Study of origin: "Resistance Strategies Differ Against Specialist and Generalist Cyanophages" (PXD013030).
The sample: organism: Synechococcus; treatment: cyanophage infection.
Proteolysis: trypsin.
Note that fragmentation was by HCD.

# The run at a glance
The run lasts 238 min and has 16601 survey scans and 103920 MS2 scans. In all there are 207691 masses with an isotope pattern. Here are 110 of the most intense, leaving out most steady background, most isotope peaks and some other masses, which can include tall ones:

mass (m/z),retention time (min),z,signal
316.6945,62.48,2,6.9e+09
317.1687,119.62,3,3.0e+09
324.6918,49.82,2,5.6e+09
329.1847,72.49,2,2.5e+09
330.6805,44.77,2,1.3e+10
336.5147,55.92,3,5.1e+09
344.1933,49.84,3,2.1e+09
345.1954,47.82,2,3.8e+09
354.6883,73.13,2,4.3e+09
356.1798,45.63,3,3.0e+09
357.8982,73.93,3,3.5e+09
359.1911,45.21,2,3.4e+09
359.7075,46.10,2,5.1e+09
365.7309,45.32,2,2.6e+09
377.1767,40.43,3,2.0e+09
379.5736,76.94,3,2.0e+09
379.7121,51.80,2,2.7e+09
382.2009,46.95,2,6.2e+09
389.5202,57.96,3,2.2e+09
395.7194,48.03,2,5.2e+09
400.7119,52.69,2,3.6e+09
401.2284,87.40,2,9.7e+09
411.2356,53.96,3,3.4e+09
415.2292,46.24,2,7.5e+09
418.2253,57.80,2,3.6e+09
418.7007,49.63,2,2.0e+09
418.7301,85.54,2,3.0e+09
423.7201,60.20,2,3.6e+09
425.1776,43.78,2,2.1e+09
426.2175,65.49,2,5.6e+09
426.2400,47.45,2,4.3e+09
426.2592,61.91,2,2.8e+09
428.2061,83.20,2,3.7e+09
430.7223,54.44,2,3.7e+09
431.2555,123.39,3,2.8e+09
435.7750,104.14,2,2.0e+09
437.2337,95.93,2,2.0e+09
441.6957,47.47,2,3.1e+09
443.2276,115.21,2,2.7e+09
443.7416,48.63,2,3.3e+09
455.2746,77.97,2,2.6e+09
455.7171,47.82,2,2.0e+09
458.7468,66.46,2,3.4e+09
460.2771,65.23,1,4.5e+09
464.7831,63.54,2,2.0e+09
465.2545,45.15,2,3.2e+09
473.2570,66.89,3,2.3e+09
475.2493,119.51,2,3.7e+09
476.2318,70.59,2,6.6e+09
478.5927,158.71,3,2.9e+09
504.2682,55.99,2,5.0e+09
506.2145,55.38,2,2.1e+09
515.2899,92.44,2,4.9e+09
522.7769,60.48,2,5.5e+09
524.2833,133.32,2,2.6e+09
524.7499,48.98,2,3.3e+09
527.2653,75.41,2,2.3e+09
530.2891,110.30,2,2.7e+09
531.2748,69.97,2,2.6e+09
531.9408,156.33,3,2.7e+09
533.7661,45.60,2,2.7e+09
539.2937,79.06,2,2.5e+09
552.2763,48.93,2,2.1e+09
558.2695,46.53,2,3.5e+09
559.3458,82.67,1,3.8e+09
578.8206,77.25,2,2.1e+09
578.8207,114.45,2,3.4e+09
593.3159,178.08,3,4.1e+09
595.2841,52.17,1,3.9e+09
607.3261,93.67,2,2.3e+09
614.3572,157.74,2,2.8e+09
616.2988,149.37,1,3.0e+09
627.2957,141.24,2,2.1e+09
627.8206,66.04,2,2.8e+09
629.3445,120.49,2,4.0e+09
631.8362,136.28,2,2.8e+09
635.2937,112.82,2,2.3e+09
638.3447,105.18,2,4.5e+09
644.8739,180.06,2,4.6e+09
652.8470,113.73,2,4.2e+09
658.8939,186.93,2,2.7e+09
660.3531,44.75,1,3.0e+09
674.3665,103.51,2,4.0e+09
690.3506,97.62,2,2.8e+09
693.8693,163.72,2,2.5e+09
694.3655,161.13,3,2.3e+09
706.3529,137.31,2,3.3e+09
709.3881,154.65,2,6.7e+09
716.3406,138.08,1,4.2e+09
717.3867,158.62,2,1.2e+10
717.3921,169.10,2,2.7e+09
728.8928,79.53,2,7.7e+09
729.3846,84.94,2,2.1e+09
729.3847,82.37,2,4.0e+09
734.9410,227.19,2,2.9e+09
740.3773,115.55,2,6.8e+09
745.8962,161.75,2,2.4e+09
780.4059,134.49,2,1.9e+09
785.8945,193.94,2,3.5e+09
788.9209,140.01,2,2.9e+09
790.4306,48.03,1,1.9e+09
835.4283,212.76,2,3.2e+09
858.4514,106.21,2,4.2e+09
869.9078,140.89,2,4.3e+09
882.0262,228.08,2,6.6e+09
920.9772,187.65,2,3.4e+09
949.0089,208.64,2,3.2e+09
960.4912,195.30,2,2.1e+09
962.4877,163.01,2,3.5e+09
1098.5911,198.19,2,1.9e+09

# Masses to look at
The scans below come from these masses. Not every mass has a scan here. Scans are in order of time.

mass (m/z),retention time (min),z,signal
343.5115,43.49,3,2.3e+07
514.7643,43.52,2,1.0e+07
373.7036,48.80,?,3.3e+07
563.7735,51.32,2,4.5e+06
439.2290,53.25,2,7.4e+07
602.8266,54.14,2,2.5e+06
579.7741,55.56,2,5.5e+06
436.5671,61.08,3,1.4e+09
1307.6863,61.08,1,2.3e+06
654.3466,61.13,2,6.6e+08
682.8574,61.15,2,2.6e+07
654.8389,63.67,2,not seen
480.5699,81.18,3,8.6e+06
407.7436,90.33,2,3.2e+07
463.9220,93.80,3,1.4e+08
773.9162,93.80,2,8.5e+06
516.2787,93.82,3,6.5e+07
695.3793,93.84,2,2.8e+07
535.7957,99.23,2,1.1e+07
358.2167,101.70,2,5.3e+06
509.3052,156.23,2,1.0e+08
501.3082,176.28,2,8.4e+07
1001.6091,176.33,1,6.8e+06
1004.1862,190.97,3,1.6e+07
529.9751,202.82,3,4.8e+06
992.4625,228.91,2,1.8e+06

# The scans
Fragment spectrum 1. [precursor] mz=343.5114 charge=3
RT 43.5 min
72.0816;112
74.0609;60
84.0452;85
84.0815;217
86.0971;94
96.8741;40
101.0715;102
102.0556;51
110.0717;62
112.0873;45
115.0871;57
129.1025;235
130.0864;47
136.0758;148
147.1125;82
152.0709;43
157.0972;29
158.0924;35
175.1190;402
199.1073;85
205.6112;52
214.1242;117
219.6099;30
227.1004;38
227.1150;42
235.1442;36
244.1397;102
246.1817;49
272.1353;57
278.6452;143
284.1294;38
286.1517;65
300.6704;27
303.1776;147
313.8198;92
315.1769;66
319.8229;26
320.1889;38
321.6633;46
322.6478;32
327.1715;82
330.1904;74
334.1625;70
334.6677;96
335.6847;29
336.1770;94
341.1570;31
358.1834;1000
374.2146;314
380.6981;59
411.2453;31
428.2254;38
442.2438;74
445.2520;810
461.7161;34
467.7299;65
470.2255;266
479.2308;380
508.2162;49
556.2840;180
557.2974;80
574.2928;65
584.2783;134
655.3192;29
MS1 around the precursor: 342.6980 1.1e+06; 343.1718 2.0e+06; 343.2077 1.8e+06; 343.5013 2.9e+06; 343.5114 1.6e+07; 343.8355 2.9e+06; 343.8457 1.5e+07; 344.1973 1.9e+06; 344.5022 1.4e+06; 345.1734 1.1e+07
Labelled peaks:
  175.1190 y1
  303.1776 y2
  374.2146 y3
  445.2520 y4
  574.2928 y5
  336.1770 y6^2
  244.1397 b2
  358.1834 b3
  584.2783 b5
  655.3192 b6
  158.0924 y1-NH3
  286.1517 y2-NH3
  428.2254 y4-NH3
  556.2840 y5-H2O
  278.6452 y5-H2O^2
  327.1715 y6-H2O^2
  227.1150 b2-NH3
  341.1570 b3-NH3
  219.6099 b4-NH3^2
  284.1294 b5-NH3^2
  330.1904 a3
  199.1073 int PE-CO
  227.1004 int PE
  84.0452 imm E-H2O
  101.0715 imm Q
  102.0556 imm E
  112.0873 imm R-NH3
Likeliest peptide: SRNPEAAQR (prob. 99%)

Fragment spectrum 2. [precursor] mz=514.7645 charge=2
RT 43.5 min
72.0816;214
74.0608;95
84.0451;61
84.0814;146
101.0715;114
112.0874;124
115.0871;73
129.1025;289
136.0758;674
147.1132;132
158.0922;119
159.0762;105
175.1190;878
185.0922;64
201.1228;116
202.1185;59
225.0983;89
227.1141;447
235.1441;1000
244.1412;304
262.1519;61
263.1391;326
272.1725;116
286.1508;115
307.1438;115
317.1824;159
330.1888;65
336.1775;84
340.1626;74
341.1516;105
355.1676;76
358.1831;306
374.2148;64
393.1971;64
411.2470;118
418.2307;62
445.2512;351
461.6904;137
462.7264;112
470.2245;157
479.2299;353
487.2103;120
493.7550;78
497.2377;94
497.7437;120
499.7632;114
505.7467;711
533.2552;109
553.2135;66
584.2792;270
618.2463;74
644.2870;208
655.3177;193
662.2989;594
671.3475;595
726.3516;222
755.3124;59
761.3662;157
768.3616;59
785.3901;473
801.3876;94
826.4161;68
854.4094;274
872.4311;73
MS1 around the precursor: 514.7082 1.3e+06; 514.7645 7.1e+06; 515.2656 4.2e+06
The same neutral mass as scan 1, in a different charge state and at about the same time. Shared peaks include that scan's b2, b3, b5, b6, y1, y3, y4 and y6^2.
Labelled peaks:
  175.1190 y1
  374.2148 y3
  445.2512 y4
  671.3475 y6
  336.1775 y6^2
  785.3901 y7
  393.1971 y7^2
  244.1412 b2
  358.1831 b3
  584.2792 b5
  655.3177 b6
  726.3516 b7
  854.4094 b8
  158.0922 y1-NH3
  286.1508 y2-NH3
  768.3616 y7-NH3
  227.1141 b2-NH3
  355.1676 b7-NH3^2
  330.1888 a3
  826.4161 a8
  497.2377 int PEAAQ
  84.0451 imm E-H2O
  101.0715 imm Q
  112.0874 imm R-NH3
Likeliest peptide: SRNPEAAQR (prob. 99%)

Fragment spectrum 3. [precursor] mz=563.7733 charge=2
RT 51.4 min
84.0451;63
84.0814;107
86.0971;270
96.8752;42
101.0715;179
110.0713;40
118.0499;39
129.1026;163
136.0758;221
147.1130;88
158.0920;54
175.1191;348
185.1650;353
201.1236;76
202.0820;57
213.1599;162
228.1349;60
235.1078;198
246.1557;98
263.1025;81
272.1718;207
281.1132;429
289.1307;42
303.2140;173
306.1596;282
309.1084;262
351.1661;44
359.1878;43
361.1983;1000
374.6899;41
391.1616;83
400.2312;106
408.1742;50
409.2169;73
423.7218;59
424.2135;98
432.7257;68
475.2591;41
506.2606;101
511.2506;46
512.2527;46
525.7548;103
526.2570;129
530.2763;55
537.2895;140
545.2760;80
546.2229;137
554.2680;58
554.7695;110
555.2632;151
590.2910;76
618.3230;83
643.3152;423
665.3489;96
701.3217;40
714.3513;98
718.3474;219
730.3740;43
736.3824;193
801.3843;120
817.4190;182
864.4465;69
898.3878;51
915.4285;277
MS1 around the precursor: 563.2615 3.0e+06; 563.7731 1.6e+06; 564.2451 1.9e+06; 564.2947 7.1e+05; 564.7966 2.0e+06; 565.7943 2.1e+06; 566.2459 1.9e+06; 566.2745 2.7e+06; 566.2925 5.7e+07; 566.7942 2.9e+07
Labelled peaks:
  175.1191 y1
  272.1718 y2
  400.2312 y3
  537.2895 y4
  665.3489 y5
  736.3824 y6
  864.4465 y7
  432.7257 y7^2
  506.2606 y8^2
  263.1025 b2
  391.1616 b3
  158.0920 y1-NH3
  424.2135 y7-NH3^2
  235.1078 a2
  554.7695 prec-H2O^2
  555.2632 prec-NH3^2
  84.0451 imm Q-NH3
  101.0715 imm Q
  110.0713 imm H
Likeliest peptide: DFQAQHQPR (prob. 99%)

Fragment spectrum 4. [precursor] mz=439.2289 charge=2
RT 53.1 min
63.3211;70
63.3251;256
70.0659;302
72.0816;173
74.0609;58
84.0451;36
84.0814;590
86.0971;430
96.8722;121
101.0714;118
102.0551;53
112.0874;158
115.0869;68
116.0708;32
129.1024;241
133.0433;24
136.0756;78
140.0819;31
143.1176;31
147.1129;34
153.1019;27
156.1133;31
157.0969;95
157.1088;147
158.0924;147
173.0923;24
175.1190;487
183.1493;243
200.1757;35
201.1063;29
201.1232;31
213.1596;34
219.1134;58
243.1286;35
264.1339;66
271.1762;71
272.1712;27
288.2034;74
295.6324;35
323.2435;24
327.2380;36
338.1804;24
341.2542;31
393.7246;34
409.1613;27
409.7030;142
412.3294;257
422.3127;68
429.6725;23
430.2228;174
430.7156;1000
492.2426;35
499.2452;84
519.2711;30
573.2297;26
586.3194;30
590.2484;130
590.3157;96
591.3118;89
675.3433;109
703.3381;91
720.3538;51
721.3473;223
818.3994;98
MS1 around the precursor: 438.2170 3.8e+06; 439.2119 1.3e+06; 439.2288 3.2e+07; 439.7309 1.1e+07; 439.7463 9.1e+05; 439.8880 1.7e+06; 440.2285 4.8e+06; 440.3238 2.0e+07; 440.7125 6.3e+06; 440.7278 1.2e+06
Labelled peaks:
  175.1190 y1
  288.2034 y2
  519.2711 y4
  721.3473 y6
  430.2228 b4
  590.2484 b5
  295.6324 b5^2
  703.3381 b6
  157.1088 y1-H2O
  158.0924 y1-NH3
  271.1762 y2-NH3
  573.2297 b5-NH3
  675.3433 a6
  430.7156 prec-NH3^2
  86.0971 imm L/I
  112.0874 imm R-NH3
  133.0433 imm C(cam)
Likeliest peptide: RMAAC(+57.02)LR (prob. 99%)

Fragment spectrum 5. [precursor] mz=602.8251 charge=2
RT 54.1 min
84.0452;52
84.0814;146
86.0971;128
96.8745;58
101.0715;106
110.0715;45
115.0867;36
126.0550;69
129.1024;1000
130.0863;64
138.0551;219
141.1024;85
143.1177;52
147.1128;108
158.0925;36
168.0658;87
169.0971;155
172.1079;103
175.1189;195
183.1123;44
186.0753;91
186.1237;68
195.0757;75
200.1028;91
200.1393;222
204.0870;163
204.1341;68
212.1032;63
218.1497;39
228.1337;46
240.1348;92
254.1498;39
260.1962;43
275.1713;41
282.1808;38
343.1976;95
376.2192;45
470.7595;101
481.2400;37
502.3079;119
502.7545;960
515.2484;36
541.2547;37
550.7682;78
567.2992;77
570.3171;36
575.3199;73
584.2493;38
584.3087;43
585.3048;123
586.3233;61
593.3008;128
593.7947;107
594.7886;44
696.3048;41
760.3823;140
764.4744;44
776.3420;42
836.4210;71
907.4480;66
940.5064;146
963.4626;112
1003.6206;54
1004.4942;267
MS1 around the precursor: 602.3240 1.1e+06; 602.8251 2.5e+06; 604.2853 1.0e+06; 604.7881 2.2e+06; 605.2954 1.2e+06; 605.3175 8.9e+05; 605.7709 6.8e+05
Labelled peaks:
  147.1128 y1
  218.1497 y2
  376.2192 y4
  836.4210 y8
  907.4480 y9
  1004.4942 y10
  502.7545 y10^2
  200.1393 b2
  129.1024 y1-H2O
  130.0863 y1-NH3
  940.5064 y10-CH4SO
  470.7595 y10-CH4SO^2
  183.1123 b2-NH3
  240.1348 int PAA
  84.0452 imm E-H2O
  84.0814 imm K-NH3
  86.0971 imm L/I
Likeliest peptide: AKPAAM(+15.99)LEASAK with an M+1 precursor (prob. 99%)

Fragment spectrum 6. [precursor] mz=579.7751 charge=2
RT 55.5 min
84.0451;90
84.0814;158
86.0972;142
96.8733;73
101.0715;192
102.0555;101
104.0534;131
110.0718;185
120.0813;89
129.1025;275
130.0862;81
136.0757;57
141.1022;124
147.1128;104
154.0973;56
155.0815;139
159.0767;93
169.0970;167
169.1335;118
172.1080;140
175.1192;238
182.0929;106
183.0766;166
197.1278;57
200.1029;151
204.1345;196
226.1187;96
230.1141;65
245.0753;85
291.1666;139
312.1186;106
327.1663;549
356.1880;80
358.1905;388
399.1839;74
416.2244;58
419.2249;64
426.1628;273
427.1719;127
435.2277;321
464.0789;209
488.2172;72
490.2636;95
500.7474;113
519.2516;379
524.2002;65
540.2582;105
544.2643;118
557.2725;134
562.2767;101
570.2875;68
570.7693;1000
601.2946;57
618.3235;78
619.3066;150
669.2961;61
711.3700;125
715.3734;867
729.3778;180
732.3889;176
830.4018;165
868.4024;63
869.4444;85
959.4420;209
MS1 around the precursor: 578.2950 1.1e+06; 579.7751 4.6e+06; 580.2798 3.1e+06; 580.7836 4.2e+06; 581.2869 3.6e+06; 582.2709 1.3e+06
Labelled peaks:
  175.1192 y1
  519.2516 y4
  618.3235 y5
  715.3734 y6
  358.1905 y6^2
  830.4018 y7
  959.4420 y8
  200.1029 b2
  601.2946 y5-NH3
  182.0929 b2-H2O
  183.0766 b2-NH3
  312.1186 b3-NH3
  426.1628 b4-H2O
  524.2002 b5-NH3
  101.0715 a1
  172.1080 a2
  570.7693 prec-H2O^2
  169.1335 int PV-CO
  197.1278 int PV
  245.0753 int ED
  84.0451 imm E-H2O
  102.0555 imm E
Likeliest peptide: QAEDPVSQER (prob. 99%)

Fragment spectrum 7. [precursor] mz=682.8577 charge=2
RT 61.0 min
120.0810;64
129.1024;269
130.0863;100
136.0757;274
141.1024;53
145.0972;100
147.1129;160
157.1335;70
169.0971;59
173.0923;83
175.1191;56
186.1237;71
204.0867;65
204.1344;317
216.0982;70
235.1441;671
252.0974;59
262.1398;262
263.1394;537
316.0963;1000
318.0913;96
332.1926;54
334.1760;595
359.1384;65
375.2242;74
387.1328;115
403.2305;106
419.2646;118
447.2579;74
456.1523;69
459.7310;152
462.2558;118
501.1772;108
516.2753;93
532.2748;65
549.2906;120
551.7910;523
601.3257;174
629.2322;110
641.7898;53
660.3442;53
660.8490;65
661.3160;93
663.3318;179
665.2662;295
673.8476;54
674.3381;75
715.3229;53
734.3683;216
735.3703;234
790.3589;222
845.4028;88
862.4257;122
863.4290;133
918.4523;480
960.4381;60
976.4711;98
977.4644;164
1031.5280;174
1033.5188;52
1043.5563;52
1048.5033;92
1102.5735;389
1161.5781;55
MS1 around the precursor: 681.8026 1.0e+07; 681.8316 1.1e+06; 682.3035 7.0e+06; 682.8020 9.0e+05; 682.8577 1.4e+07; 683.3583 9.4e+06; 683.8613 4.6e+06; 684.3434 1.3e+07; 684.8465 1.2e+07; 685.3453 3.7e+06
Labelled peaks: none
Likeliest peptide: no confident match

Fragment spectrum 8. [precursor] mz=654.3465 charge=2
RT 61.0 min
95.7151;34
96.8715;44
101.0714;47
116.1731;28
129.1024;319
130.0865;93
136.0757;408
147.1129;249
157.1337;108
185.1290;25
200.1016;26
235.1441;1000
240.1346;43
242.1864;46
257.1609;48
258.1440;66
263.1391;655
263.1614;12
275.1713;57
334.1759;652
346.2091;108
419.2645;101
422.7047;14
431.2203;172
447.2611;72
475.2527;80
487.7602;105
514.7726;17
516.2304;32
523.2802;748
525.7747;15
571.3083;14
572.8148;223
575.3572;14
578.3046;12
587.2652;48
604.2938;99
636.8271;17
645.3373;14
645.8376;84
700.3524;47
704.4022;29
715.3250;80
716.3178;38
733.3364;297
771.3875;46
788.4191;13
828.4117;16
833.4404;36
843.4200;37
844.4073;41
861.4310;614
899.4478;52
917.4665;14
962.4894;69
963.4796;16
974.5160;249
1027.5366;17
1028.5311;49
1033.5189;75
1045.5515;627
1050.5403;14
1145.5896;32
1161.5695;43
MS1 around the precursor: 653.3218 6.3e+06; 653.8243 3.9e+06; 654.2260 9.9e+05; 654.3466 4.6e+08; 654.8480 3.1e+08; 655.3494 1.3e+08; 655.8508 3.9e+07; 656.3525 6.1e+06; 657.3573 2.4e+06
Labelled peaks:
  147.1129 y1
  275.1713 y2
  346.2091 y3
  475.2527 y4
  604.2938 y5
  733.3364 y6
  861.4310 y7
  431.2203 y7^2
  974.5160 y8
  487.7602 y8^2
  1045.5515 y9
  523.2802 y9^2
  572.8148 y10^2
  263.1391 b2
  334.1759 b3
  447.2611 b4
  575.3572 b5
  704.4022 b6
  833.4404 b7
  962.4894 b8
  1033.5189 b9
  1161.5695 b10
  129.1024 y1-H2O
  130.0865 y1-NH3
  257.1609 y2-H2O
  258.1440 y2-NH3
  587.2652 y5-NH3
  715.3250 y6-H2O
  843.4200 y7-H2O
  844.4073 y7-NH3
  422.7047 y7-NH3^2
  1027.5366 y9-H2O
  1028.5311 y9-NH3
  235.1441 a2
  419.2645 a4
  645.3373 prec-H2O^2
  645.8376 prec-NH3^2
  157.1337 int AI-CO
  185.1290 int AI
  200.1016 int AQ
  242.1864 int IK
  516.2304 int KEEE
  101.0714 imm Q
  136.0757 imm Y
Likeliest peptide: YVAIKEEEAQK (prob. 99%)

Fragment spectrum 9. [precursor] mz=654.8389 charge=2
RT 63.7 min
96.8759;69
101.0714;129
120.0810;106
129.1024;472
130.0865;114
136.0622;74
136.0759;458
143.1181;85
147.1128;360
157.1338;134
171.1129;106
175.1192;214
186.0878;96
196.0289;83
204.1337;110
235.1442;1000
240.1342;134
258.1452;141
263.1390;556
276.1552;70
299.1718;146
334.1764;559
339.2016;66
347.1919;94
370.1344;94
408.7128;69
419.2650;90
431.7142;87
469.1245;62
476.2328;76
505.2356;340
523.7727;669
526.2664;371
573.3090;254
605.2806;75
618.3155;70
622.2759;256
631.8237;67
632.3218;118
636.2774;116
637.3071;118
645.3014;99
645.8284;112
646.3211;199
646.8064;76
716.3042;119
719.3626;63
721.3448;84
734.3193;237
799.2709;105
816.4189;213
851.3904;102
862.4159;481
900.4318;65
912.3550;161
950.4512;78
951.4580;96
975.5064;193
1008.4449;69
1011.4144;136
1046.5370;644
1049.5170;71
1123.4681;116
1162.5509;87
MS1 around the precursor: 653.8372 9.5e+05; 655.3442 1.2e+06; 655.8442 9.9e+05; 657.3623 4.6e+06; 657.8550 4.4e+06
Compared with scan 8, this peptide measures about 0.98 Da heavier. The peaks in common include scan 8's b2, b3 and y1. Shifted by that mass: scan 8's b10 to 1162.5509, y2 to 276.1552, y3 to 347.1919, y4 to 476.2328, y5 to 605.2806.
Labelled peaks:
  147.1128 y1
  276.1552 y2
  347.1919 y3
  476.2328 y4
  605.2806 y5
  734.3193 y6
  862.4159 y7
  431.7142 y7^2
  975.5064 y8
  1046.5370 y9
  523.7727 y9^2
  573.3090 y10^2
  263.1390 b2
  334.1764 b3
  1162.5509 b10
  129.1024 y1-H2O
  130.0865 y1-NH3
  258.1452 y2-H2O
  716.3042 y6-H2O
  816.4189 b7-NH3
  408.7128 b7-NH3^2
  235.1442 a2
  645.8284 prec-H2O^2
  646.3211 prec-NH3^2
  143.1181 int VA-CO
  171.1129 int VA
  136.0759 imm Y
Likeliest peptide: YVAIKEEEAQ(+0.98)K (prob. 99%)

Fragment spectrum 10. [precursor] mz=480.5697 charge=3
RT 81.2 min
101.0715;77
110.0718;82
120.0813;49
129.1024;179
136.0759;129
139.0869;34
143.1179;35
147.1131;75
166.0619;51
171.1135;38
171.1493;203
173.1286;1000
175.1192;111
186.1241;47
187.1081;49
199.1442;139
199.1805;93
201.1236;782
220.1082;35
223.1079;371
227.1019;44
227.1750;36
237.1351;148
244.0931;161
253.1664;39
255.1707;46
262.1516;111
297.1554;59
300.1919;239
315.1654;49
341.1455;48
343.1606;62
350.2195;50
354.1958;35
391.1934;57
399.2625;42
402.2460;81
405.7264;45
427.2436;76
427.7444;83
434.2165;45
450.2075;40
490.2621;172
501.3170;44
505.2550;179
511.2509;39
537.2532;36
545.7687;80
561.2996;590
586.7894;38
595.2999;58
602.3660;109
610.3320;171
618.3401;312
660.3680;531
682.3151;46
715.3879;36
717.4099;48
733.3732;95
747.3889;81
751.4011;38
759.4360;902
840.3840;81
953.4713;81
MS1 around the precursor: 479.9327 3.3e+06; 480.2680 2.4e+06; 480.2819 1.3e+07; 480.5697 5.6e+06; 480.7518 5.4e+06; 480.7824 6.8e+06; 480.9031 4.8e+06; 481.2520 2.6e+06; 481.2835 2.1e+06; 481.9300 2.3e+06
Labelled peaks:
  147.1131 y1
  511.2509 y4
  682.3151 y6
  840.3840 y8
  953.4713 y9
  545.7687 y10^2
  595.2999 y11^2
  129.1024 y1-H2O
  537.2532 y10-NH3^2
  586.7894 y11-NH3^2
  223.1079 a2
  110.0718 imm H
  136.0759 imm Y
Likeliest peptide: SYVHIGTGNYNSK (prob. 90%)

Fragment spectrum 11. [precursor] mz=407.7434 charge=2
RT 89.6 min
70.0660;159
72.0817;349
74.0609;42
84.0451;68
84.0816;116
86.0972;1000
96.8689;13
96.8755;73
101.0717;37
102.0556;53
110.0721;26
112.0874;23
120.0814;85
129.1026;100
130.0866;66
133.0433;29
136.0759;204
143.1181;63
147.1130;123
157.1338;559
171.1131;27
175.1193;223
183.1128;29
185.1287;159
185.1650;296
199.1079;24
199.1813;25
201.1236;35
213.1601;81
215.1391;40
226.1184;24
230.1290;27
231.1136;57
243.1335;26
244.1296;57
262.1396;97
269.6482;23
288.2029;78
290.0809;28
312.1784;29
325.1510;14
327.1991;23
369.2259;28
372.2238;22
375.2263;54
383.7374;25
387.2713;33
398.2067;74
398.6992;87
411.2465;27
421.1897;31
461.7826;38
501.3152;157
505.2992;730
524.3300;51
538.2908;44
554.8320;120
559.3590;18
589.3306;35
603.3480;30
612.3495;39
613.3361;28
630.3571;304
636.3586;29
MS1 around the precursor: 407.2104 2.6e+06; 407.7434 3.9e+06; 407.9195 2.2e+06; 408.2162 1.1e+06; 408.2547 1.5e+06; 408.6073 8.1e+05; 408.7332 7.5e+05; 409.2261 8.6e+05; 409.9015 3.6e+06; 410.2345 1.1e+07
Labelled peaks:
  175.1193 y1
  288.2029 y2
  387.2713 y3
  501.3152 y4
  630.3571 y5
  372.2238 y6^2
  185.1287 b2
  612.3495 y5-H2O
  613.3361 y5-NH3
  157.1338 a2
  185.1650 int VI-CO
  213.1601 int VI
  215.1391 int LE-CO
  243.1335 int LE
  72.0817 imm V
  84.0451 imm E-H2O
  86.0972 imm L/I
  102.0556 imm E
  112.0874 imm R-NH3
Likeliest peptide: ALENVIR (prob. 95%)

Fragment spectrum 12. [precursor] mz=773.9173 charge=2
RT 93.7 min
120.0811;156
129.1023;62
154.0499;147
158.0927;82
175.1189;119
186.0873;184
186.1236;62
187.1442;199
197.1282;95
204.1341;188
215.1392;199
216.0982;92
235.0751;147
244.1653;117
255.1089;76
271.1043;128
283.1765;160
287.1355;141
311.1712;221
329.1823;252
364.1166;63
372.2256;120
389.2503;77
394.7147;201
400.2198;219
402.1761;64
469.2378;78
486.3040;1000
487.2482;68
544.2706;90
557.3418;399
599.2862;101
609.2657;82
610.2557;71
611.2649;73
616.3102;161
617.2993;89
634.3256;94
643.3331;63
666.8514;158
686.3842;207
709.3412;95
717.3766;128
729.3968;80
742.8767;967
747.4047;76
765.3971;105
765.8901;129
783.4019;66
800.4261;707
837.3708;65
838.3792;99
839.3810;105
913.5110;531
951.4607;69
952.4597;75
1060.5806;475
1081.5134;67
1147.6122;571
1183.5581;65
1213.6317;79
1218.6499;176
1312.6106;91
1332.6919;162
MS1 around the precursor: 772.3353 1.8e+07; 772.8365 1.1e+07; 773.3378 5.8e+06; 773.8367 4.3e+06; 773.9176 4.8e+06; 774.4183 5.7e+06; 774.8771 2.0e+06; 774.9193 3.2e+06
Labelled peaks:
  204.1341 y2
  389.2503 y3
  486.3040 y4
  557.3418 y5
  686.3842 y6
  800.4261 y7
  913.5110 y8
  1060.5806 y9
  1147.6122 y10
  1218.6499 y11
  1332.6919 y12
  666.8514 y12^2
  717.3766 y13^2
  215.1392 b2
  329.1823 b3
  400.2198 b4
  487.2482 b5
  634.3256 b6
  747.4047 b7
  129.1023 y1-H2O
  186.1236 y2-H2O
  372.2256 y3-NH3
  783.4019 y7-NH3
  197.1282 b2-H2O
  311.1712 b3-H2O
  469.2378 b5-H2O
  616.3102 b6-H2O
  617.2993 b6-NH3
  729.3968 b7-H2O
  187.1442 a2
  765.3971 prec-NH3^2
  158.0927 int NA-CO
  186.0873 int NA
  216.0982 int TN
  283.1765 int PK(+57.02)
  287.1355 int TNA
  120.0811 imm F
Likeliest peptide: LTNASFINEAPK(+57.02)GK (prob. 75%)

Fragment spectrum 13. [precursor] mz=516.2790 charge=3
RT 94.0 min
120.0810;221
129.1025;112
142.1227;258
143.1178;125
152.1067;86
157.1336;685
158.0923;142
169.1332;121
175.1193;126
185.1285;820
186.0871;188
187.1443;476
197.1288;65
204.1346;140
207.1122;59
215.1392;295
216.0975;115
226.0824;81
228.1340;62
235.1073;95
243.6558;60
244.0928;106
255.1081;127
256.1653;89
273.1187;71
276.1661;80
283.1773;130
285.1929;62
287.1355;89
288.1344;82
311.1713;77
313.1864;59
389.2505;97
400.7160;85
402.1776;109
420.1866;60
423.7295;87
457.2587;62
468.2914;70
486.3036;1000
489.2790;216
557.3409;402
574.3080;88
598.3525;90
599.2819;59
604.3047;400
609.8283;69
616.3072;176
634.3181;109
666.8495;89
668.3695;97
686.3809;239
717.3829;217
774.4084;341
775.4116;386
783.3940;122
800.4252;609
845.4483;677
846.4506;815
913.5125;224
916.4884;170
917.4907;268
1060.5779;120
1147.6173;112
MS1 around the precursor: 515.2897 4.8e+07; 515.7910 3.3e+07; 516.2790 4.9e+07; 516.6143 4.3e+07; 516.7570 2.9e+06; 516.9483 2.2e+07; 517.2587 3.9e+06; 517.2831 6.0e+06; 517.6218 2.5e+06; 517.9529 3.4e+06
Labelled peaks:
  204.1346 y2
  389.2505 y3
  486.3036 y4
  243.6558 y4^2
  557.3409 y5
  686.3809 y6
  800.4252 y7
  400.7160 y7^2
  913.5125 y8
  457.2587 y8^2
  1060.5779 y9
  1147.6173 y10
  574.3080 y10^2
  609.8283 y11^2
  666.8495 y12^2
  215.1392 b2
  634.3181 b6
  129.1025 y1-H2O
  468.2914 y4-H2O
  668.3695 y6-H2O
  783.3940 y7-NH3
  197.1288 b2-H2O
  311.1713 b3-H2O
  616.3072 b6-H2O
  187.1443 a2
  158.0923 int NA-CO
  186.0871 int NA
  207.1122 int SF-CO
  216.0975 int TN
  226.0824 int NE-H2O
  228.1340 int IN
  235.1073 int SF
  244.0928 int NE
  255.1081 int NAS-H2O
  273.1187 int NAS
  283.1773 int PK(+57.02)
  287.1355 int TNA
  420.1866 int NASF
  120.0810 imm F
Likeliest peptide: LTNASFINEAPK(+57.02)GK (prob. 70%)

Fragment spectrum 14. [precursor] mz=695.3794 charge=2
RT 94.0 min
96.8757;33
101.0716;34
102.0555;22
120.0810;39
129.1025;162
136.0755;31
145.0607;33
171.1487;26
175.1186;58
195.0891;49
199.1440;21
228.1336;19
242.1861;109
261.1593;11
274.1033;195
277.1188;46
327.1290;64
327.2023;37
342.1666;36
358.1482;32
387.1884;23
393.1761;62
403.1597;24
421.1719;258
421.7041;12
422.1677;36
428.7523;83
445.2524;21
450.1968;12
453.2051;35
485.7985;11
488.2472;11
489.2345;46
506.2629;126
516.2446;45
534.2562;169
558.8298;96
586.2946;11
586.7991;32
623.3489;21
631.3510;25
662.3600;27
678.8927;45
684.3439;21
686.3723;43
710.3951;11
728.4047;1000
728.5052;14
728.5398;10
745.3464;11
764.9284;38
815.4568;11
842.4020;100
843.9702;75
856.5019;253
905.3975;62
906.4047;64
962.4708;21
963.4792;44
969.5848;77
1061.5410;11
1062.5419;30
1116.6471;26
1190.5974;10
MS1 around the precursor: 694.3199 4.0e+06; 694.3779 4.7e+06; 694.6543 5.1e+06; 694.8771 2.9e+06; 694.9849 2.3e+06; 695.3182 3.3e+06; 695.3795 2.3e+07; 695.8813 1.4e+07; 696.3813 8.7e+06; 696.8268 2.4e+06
Labelled peaks:
  175.1186 y1
  445.2524 y5
  631.3510 y7
  728.4047 y8
  856.5019 y9
  428.7523 y9^2
  969.5848 y10
  1116.6471 y11
  558.8298 y11^2
  623.3489 y12^2
  145.0607 b2
  274.1033 b3
  421.1719 b4
  534.2562 b5
  710.3951 y8-H2O
  403.1597 b4-H2O
  516.2446 b5-H2O
  393.1761 a4
  506.2629 a5
  686.3723 prec-H2O^2
  242.1861 int LK
  261.1593 int FL
  277.1188 int EF
  102.0555 imm E
  120.0810 imm F
Likeliest peptide: SGEFLKPSVAAGAR (prob. 99%)

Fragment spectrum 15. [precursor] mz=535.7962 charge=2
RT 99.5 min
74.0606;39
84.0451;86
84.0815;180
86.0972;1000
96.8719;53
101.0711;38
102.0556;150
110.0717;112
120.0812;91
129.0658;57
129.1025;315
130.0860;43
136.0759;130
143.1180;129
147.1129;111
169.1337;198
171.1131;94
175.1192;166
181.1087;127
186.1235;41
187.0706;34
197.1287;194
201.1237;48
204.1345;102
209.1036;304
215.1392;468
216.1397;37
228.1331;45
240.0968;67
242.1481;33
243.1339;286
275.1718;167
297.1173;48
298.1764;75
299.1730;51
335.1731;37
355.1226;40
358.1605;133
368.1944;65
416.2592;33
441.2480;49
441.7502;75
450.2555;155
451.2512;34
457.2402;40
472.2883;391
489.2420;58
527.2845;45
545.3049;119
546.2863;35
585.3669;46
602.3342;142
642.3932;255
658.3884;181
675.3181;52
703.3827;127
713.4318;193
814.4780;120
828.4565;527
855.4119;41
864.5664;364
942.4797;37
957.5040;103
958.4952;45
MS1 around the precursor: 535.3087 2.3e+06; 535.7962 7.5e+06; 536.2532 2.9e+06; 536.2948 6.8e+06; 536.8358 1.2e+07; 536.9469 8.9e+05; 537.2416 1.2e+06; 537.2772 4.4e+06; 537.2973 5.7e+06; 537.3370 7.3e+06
Labelled peaks:
  175.1192 y1
  472.2883 y4
  585.3669 y5
  642.3932 y6
  713.4318 y7
  828.4565 y8
  957.5040 y9
  243.1339 b2
  358.1605 b3
  215.1392 a2
  527.2845 prec-NH3^2
  101.0711 int AG-CO
  129.0658 int AG
  143.1180 int GL-CO
  169.1337 int PV-CO
  171.1131 int GL
  187.0706 int DA
  197.1287 int PV
  201.1237 int VT
  242.1481 int AGL
  298.1764 int PVT
  74.0606 imm T
  84.0451 imm E-H2O
  86.0972 imm L/I
  102.0556 imm E
Likeliest peptide: LEDAGLPVTR (prob. 99%)

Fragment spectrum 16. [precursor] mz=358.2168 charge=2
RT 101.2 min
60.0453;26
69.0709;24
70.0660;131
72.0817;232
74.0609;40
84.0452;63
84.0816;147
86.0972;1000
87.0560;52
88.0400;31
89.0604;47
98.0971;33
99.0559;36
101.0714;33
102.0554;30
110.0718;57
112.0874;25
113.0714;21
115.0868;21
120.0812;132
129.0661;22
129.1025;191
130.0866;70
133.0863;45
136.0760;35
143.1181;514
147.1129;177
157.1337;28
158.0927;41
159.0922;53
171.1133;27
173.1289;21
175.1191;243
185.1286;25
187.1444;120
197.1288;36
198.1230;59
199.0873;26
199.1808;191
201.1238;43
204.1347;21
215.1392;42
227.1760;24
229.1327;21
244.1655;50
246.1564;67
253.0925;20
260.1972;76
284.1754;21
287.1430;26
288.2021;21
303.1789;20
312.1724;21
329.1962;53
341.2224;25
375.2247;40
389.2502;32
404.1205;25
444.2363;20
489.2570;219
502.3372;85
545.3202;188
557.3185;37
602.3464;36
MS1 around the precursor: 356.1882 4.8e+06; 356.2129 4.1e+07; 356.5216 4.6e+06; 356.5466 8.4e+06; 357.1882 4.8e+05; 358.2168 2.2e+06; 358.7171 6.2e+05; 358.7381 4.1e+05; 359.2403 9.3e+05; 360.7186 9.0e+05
Labelled peaks: none
Likeliest peptide: unassigned

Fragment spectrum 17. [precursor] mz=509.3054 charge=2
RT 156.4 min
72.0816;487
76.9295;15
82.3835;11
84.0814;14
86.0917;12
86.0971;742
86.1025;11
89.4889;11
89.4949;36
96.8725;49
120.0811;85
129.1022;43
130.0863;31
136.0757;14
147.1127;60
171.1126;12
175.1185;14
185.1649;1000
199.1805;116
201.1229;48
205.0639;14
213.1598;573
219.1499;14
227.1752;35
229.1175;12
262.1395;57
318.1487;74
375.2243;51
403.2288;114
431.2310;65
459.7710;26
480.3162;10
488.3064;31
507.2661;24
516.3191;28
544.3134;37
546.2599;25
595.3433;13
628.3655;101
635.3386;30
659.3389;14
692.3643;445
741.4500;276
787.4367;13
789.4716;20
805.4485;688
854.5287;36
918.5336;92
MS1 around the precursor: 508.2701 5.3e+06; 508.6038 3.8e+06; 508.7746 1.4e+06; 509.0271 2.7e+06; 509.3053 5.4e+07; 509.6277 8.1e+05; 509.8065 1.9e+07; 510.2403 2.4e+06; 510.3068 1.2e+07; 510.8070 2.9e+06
Labelled peaks:
  147.1127 y1
  262.1395 y2
  375.2243 y3
  488.3064 y4
  635.3386 y5
  692.3643 y6
  805.4485 y7
  403.2288 y7^2
  918.5336 y8
  459.7710 y8^2
  213.1598 b2
  129.1022 y1-H2O
  130.0863 y1-NH3
  628.3655 y6-CH4SO
  741.4500 y7-CH4SO
  787.4367 y7-H2O
  854.5287 y8-CH4SO
  185.1649 a2
  171.1126 int IG
  199.1805 int LI-CO
  201.1229 int LD-CO
  205.0639 int GM(+15.99)
  227.1752 int LI
  229.1175 int LD
  318.1487 int IGM(+15.99)
  431.2310 int LIGM(+15.99)
  72.0816 imm V
  84.0814 imm K-NH3
  86.0971 imm L/I
Likeliest peptide: VLIGM(+15.99)LLDK (prob. 99%)

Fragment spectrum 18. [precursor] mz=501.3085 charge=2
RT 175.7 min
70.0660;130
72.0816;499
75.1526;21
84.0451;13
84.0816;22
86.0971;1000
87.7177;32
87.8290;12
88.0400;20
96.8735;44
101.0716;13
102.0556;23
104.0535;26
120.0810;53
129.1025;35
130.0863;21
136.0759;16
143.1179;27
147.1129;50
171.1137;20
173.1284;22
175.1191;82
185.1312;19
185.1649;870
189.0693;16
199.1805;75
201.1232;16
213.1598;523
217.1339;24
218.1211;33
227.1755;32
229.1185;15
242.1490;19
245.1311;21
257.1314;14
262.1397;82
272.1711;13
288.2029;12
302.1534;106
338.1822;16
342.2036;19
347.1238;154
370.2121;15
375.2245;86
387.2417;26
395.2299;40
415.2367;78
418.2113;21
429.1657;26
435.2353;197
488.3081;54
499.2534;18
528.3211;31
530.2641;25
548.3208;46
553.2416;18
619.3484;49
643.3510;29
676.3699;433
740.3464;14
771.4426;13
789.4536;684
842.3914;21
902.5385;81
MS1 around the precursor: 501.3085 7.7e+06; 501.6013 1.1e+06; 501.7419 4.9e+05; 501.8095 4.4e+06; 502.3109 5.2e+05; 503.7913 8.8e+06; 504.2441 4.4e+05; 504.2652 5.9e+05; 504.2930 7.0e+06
Against scan 17, this peptide measures about 15.99 Da lighter. Shared peaks include scan 17's b2, y1, y2, y3 and y4. Shifted by that mass, divided by the ion's charge: that scan's y5 to 619.3484, y6 to 676.3699, y7 to 789.4536, y7^2 to 395.2299, y8 to 902.5385.
Labelled peaks:
  147.1129 y1
  262.1397 y2
  375.2245 y3
  488.3081 y4
  619.3484 y5
  676.3699 y6
  789.4536 y7
  395.2299 y7^2
  902.5385 y8
  213.1598 b2
  129.1025 y1-H2O
  130.0863 y1-NH3
  771.4426 y7-H2O
  185.1649 a2
  143.1179 int IG-CO
  171.1137 int IG
  189.0693 int GM
  199.1805 int LI-CO
  201.1232 int LD-CO
  227.1755 int LI
  229.1185 int LD
  245.1311 int ML
  302.1534 int IGM
  342.2036 int LLD
  415.2367 int LIGM
  72.0816 imm V
  84.0816 imm K-NH3
  86.0971 imm L/I
  88.0400 imm D
  104.0535 imm M
Likeliest peptide: VLIGMLLDK (prob. 99%)

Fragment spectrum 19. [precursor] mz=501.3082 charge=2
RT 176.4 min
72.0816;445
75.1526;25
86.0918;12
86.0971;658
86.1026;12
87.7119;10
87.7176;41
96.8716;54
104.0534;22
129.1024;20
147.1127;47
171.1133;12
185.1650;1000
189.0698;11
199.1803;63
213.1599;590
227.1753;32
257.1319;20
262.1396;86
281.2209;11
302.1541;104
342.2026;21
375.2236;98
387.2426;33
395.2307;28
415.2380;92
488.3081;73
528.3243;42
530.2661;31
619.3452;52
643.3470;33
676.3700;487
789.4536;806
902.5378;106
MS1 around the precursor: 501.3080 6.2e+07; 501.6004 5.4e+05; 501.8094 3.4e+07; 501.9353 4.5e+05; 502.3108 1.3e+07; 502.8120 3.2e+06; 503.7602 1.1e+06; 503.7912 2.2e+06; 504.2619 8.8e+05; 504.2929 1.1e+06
Same precursor as scan 18. Recurring here: that scan's y2, y3, y4, y5, y6, y7, y7^2 and y8.
Labelled peaks:
  147.1127 y1
  262.1396 y2
  375.2236 y3
  488.3081 y4
  619.3452 y5
  676.3700 y6
  789.4536 y7
  395.2307 y7^2
  902.5378 y8
  213.1599 b2
  129.1024 y1-H2O
  185.1650 a2
  171.1133 int IG
  189.0698 int GM
  199.1803 int LI-CO
  227.1753 int LI
  302.1541 int IGM
  342.2026 int LLD
  415.2380 int LIGM
  72.0816 imm V
  86.0971 imm L/I
  104.0534 imm M
Likeliest peptide: VLIGMLLDK (prob. 99%)

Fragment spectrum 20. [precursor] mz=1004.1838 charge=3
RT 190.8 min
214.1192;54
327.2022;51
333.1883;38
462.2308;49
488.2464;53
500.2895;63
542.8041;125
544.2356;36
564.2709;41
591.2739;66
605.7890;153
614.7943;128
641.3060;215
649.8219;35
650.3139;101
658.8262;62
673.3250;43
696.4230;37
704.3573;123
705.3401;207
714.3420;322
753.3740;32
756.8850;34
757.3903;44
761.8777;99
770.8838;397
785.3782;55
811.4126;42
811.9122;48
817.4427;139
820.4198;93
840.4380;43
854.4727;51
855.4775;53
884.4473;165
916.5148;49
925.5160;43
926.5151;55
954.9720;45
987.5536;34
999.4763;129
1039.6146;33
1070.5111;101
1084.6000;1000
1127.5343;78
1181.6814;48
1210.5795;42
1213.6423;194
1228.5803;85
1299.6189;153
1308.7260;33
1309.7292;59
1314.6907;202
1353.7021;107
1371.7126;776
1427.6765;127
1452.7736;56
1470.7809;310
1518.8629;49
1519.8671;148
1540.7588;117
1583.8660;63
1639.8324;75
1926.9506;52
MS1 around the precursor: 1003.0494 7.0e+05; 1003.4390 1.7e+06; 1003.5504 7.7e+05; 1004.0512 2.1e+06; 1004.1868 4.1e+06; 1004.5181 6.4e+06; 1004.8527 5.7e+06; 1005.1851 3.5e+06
Labelled peaks:
  333.1883 y3
  462.2308 y4
  591.2739 y5
  704.3573 y6
  817.4427 y7
  916.5148 y8
  987.5536 y9
  1084.6000 y10
  542.8041 y10^2
  1213.6423 y11
  1314.6907 y12
  1371.7126 y13
  1470.7809 y14
  1583.8660 y15
  488.2464 b4
  714.3420 b6
  785.3782 b7
  884.4473 b8
  999.4763 b9
  1070.5111 b10
  1127.5343 b11
  564.2709 b11^2
  1228.5803 b12
  614.7943 b12^2
  1299.6189 b13
  650.3139 b13^2
  1427.6765 b14
  1540.7588 b15
  770.8838 b15^2
  1639.8324 b16
  820.4198 b16^2
  1926.9506 b19
  1353.7021 y13-H2O
  1452.7736 y14-H2O
  1210.5795 b12-H2O
  605.7890 b12-H2O^2
  641.3060 b13-H2O^2
  705.3401 b14-H2O^2
  761.8777 b15-H2O^2
  811.4126 b16-H2O^2
  811.9122 b16-NH3^2
  954.9720 b19-H2O^2
Likeliest peptide: TTERPEAVDAGTAQLVGTEPAVILEEASR (prob. 99%)
Further peaks fit a co-eluting peptide: VNIC(+57.02)PLGAAALAGTPVPIDR (2+), giving b2 214.1192, b3 327.2022, y8 854.4727, y9 925.5160, y14 1308.7260, y16 1518.8629

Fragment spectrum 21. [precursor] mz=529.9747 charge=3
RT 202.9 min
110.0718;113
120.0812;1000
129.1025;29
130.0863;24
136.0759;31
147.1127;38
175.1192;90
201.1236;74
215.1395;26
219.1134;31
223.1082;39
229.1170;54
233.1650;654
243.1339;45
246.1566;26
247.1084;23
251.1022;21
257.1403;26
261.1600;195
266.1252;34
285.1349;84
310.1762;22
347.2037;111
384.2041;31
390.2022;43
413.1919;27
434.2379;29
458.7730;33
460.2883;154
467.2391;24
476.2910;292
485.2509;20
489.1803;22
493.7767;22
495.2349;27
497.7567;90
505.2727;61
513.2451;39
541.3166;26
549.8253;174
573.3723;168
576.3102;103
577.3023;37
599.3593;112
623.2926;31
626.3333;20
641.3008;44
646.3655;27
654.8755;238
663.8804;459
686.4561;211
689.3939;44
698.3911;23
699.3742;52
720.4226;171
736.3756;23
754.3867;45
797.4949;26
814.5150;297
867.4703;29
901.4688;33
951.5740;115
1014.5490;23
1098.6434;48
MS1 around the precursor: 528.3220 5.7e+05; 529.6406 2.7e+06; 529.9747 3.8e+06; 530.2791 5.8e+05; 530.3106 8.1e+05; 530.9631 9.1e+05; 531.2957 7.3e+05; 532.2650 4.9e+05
Labelled peaks:
  175.1192 y1
  246.1566 y2
  347.2037 y3
  460.2883 y4
  573.3723 y5
  686.4561 y6
  814.5150 y7
  951.5740 y8
  476.2910 y8^2
  1098.6434 y9
  549.8253 y9^2
  599.3593 y10^2
  663.8804 y11^2
  720.4226 y12^2
  261.1600 b2
  390.2022 b3
  1014.5490 b8
  797.4949 y7-NH3
  541.3166 y9-NH3^2
  654.8755 y11-H2O^2
  698.3911 b12-NH3^2
  233.1650 a2
  201.1236 int EV-CO
  215.1395 int IT
  229.1170 int EV
  243.1339 int LE
  257.1403 int FH-CO
  266.1252 int HQ
  285.1349 int FH
  384.2041 int VFH
  413.1919 int FHQ
  513.2451 int EVFH
  110.0718 imm H
  120.0812 imm F
Likeliest peptide: FLEVFHQLLITAR with an M+1 precursor (prob. 99%)

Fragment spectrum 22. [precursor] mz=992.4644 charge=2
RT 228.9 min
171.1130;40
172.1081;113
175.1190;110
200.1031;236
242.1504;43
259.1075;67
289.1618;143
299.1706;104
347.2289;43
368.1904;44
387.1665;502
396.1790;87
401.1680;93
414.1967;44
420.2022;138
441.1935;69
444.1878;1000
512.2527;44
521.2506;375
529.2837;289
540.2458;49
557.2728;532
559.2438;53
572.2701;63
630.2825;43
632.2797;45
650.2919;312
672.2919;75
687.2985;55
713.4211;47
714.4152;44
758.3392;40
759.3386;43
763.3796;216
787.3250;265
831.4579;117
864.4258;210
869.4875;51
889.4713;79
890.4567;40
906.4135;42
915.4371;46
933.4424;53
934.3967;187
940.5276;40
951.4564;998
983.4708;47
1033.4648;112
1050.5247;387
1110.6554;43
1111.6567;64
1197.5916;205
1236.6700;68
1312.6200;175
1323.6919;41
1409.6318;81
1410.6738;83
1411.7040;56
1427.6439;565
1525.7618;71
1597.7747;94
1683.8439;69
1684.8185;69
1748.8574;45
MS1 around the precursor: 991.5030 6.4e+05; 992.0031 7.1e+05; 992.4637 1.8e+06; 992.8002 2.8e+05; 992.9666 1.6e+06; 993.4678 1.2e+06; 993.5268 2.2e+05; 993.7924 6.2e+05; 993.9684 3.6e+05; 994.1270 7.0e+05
Labelled peaks:
  175.1190 y1
  289.1618 y2
  420.2022 y3
  521.2506 y4
  650.2919 y5
  763.3796 y6
  864.4258 y7
  951.4564 y8
  1050.5247 y9
  1197.5916 y10
  1312.6200 y11
  1427.6439 y12
  259.1075 b2
  387.1665 b3
  444.1878 b4
  557.2728 b5
  787.3250 b7
  934.3967 b8
  1033.4648 b9
  632.2797 y5-H2O
  933.4424 y8-H2O
  1409.6318 y12-H2O
  540.2458 b5-NH3
  171.1130 int GI
  299.1706 int QGI
  401.1680 int GIDD
  414.1967 int QGID
Likeliest peptide: (-17.03)-QFQGIDDFVSTLETMNR (prob. 99%)

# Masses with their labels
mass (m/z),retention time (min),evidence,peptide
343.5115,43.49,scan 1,SRNPEAAQR
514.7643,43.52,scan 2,SRNPEAAQR
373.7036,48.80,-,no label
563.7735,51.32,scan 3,DFQAQHQPR
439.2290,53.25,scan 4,RMAAC(+57.02)LR
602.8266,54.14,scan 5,AKPAAM(+15.99)LEASAK with an M+1 precursor
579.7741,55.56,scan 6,QAEDPVSQER
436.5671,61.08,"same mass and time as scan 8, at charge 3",YVAIKEEEAQK
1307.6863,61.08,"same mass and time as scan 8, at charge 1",YVAIKEEEAQK
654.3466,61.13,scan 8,YVAIKEEEAQK
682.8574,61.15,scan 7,no label
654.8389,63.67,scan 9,YVAIKEEEAQ(+0.98)K
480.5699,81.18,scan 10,SYVHIGTGNYNSK
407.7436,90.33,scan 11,ALENVIR
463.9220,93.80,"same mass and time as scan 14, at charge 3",SGEFLKPSVAAGAR
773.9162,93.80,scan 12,LTNASFINEAPK(+57.02)GK (uncertain)
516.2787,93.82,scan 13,LTNASFINEAPK(+57.02)GK (uncertain)
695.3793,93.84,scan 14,SGEFLKPSVAAGAR
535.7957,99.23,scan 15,LEDAGLPVTR
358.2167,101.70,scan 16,no label
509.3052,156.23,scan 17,VLIGM(+15.99)LLDK
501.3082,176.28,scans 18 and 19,VLIGMLLDK
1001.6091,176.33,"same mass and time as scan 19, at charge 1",VLIGMLLDK
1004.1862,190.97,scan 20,TTERPEAVDAGTAQLVGTEPAVILEEASR
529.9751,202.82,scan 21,FLEVFHQLLITAR with an M+1 precursor
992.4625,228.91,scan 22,(-17.03)-QFQGIDDFVSTLETMNR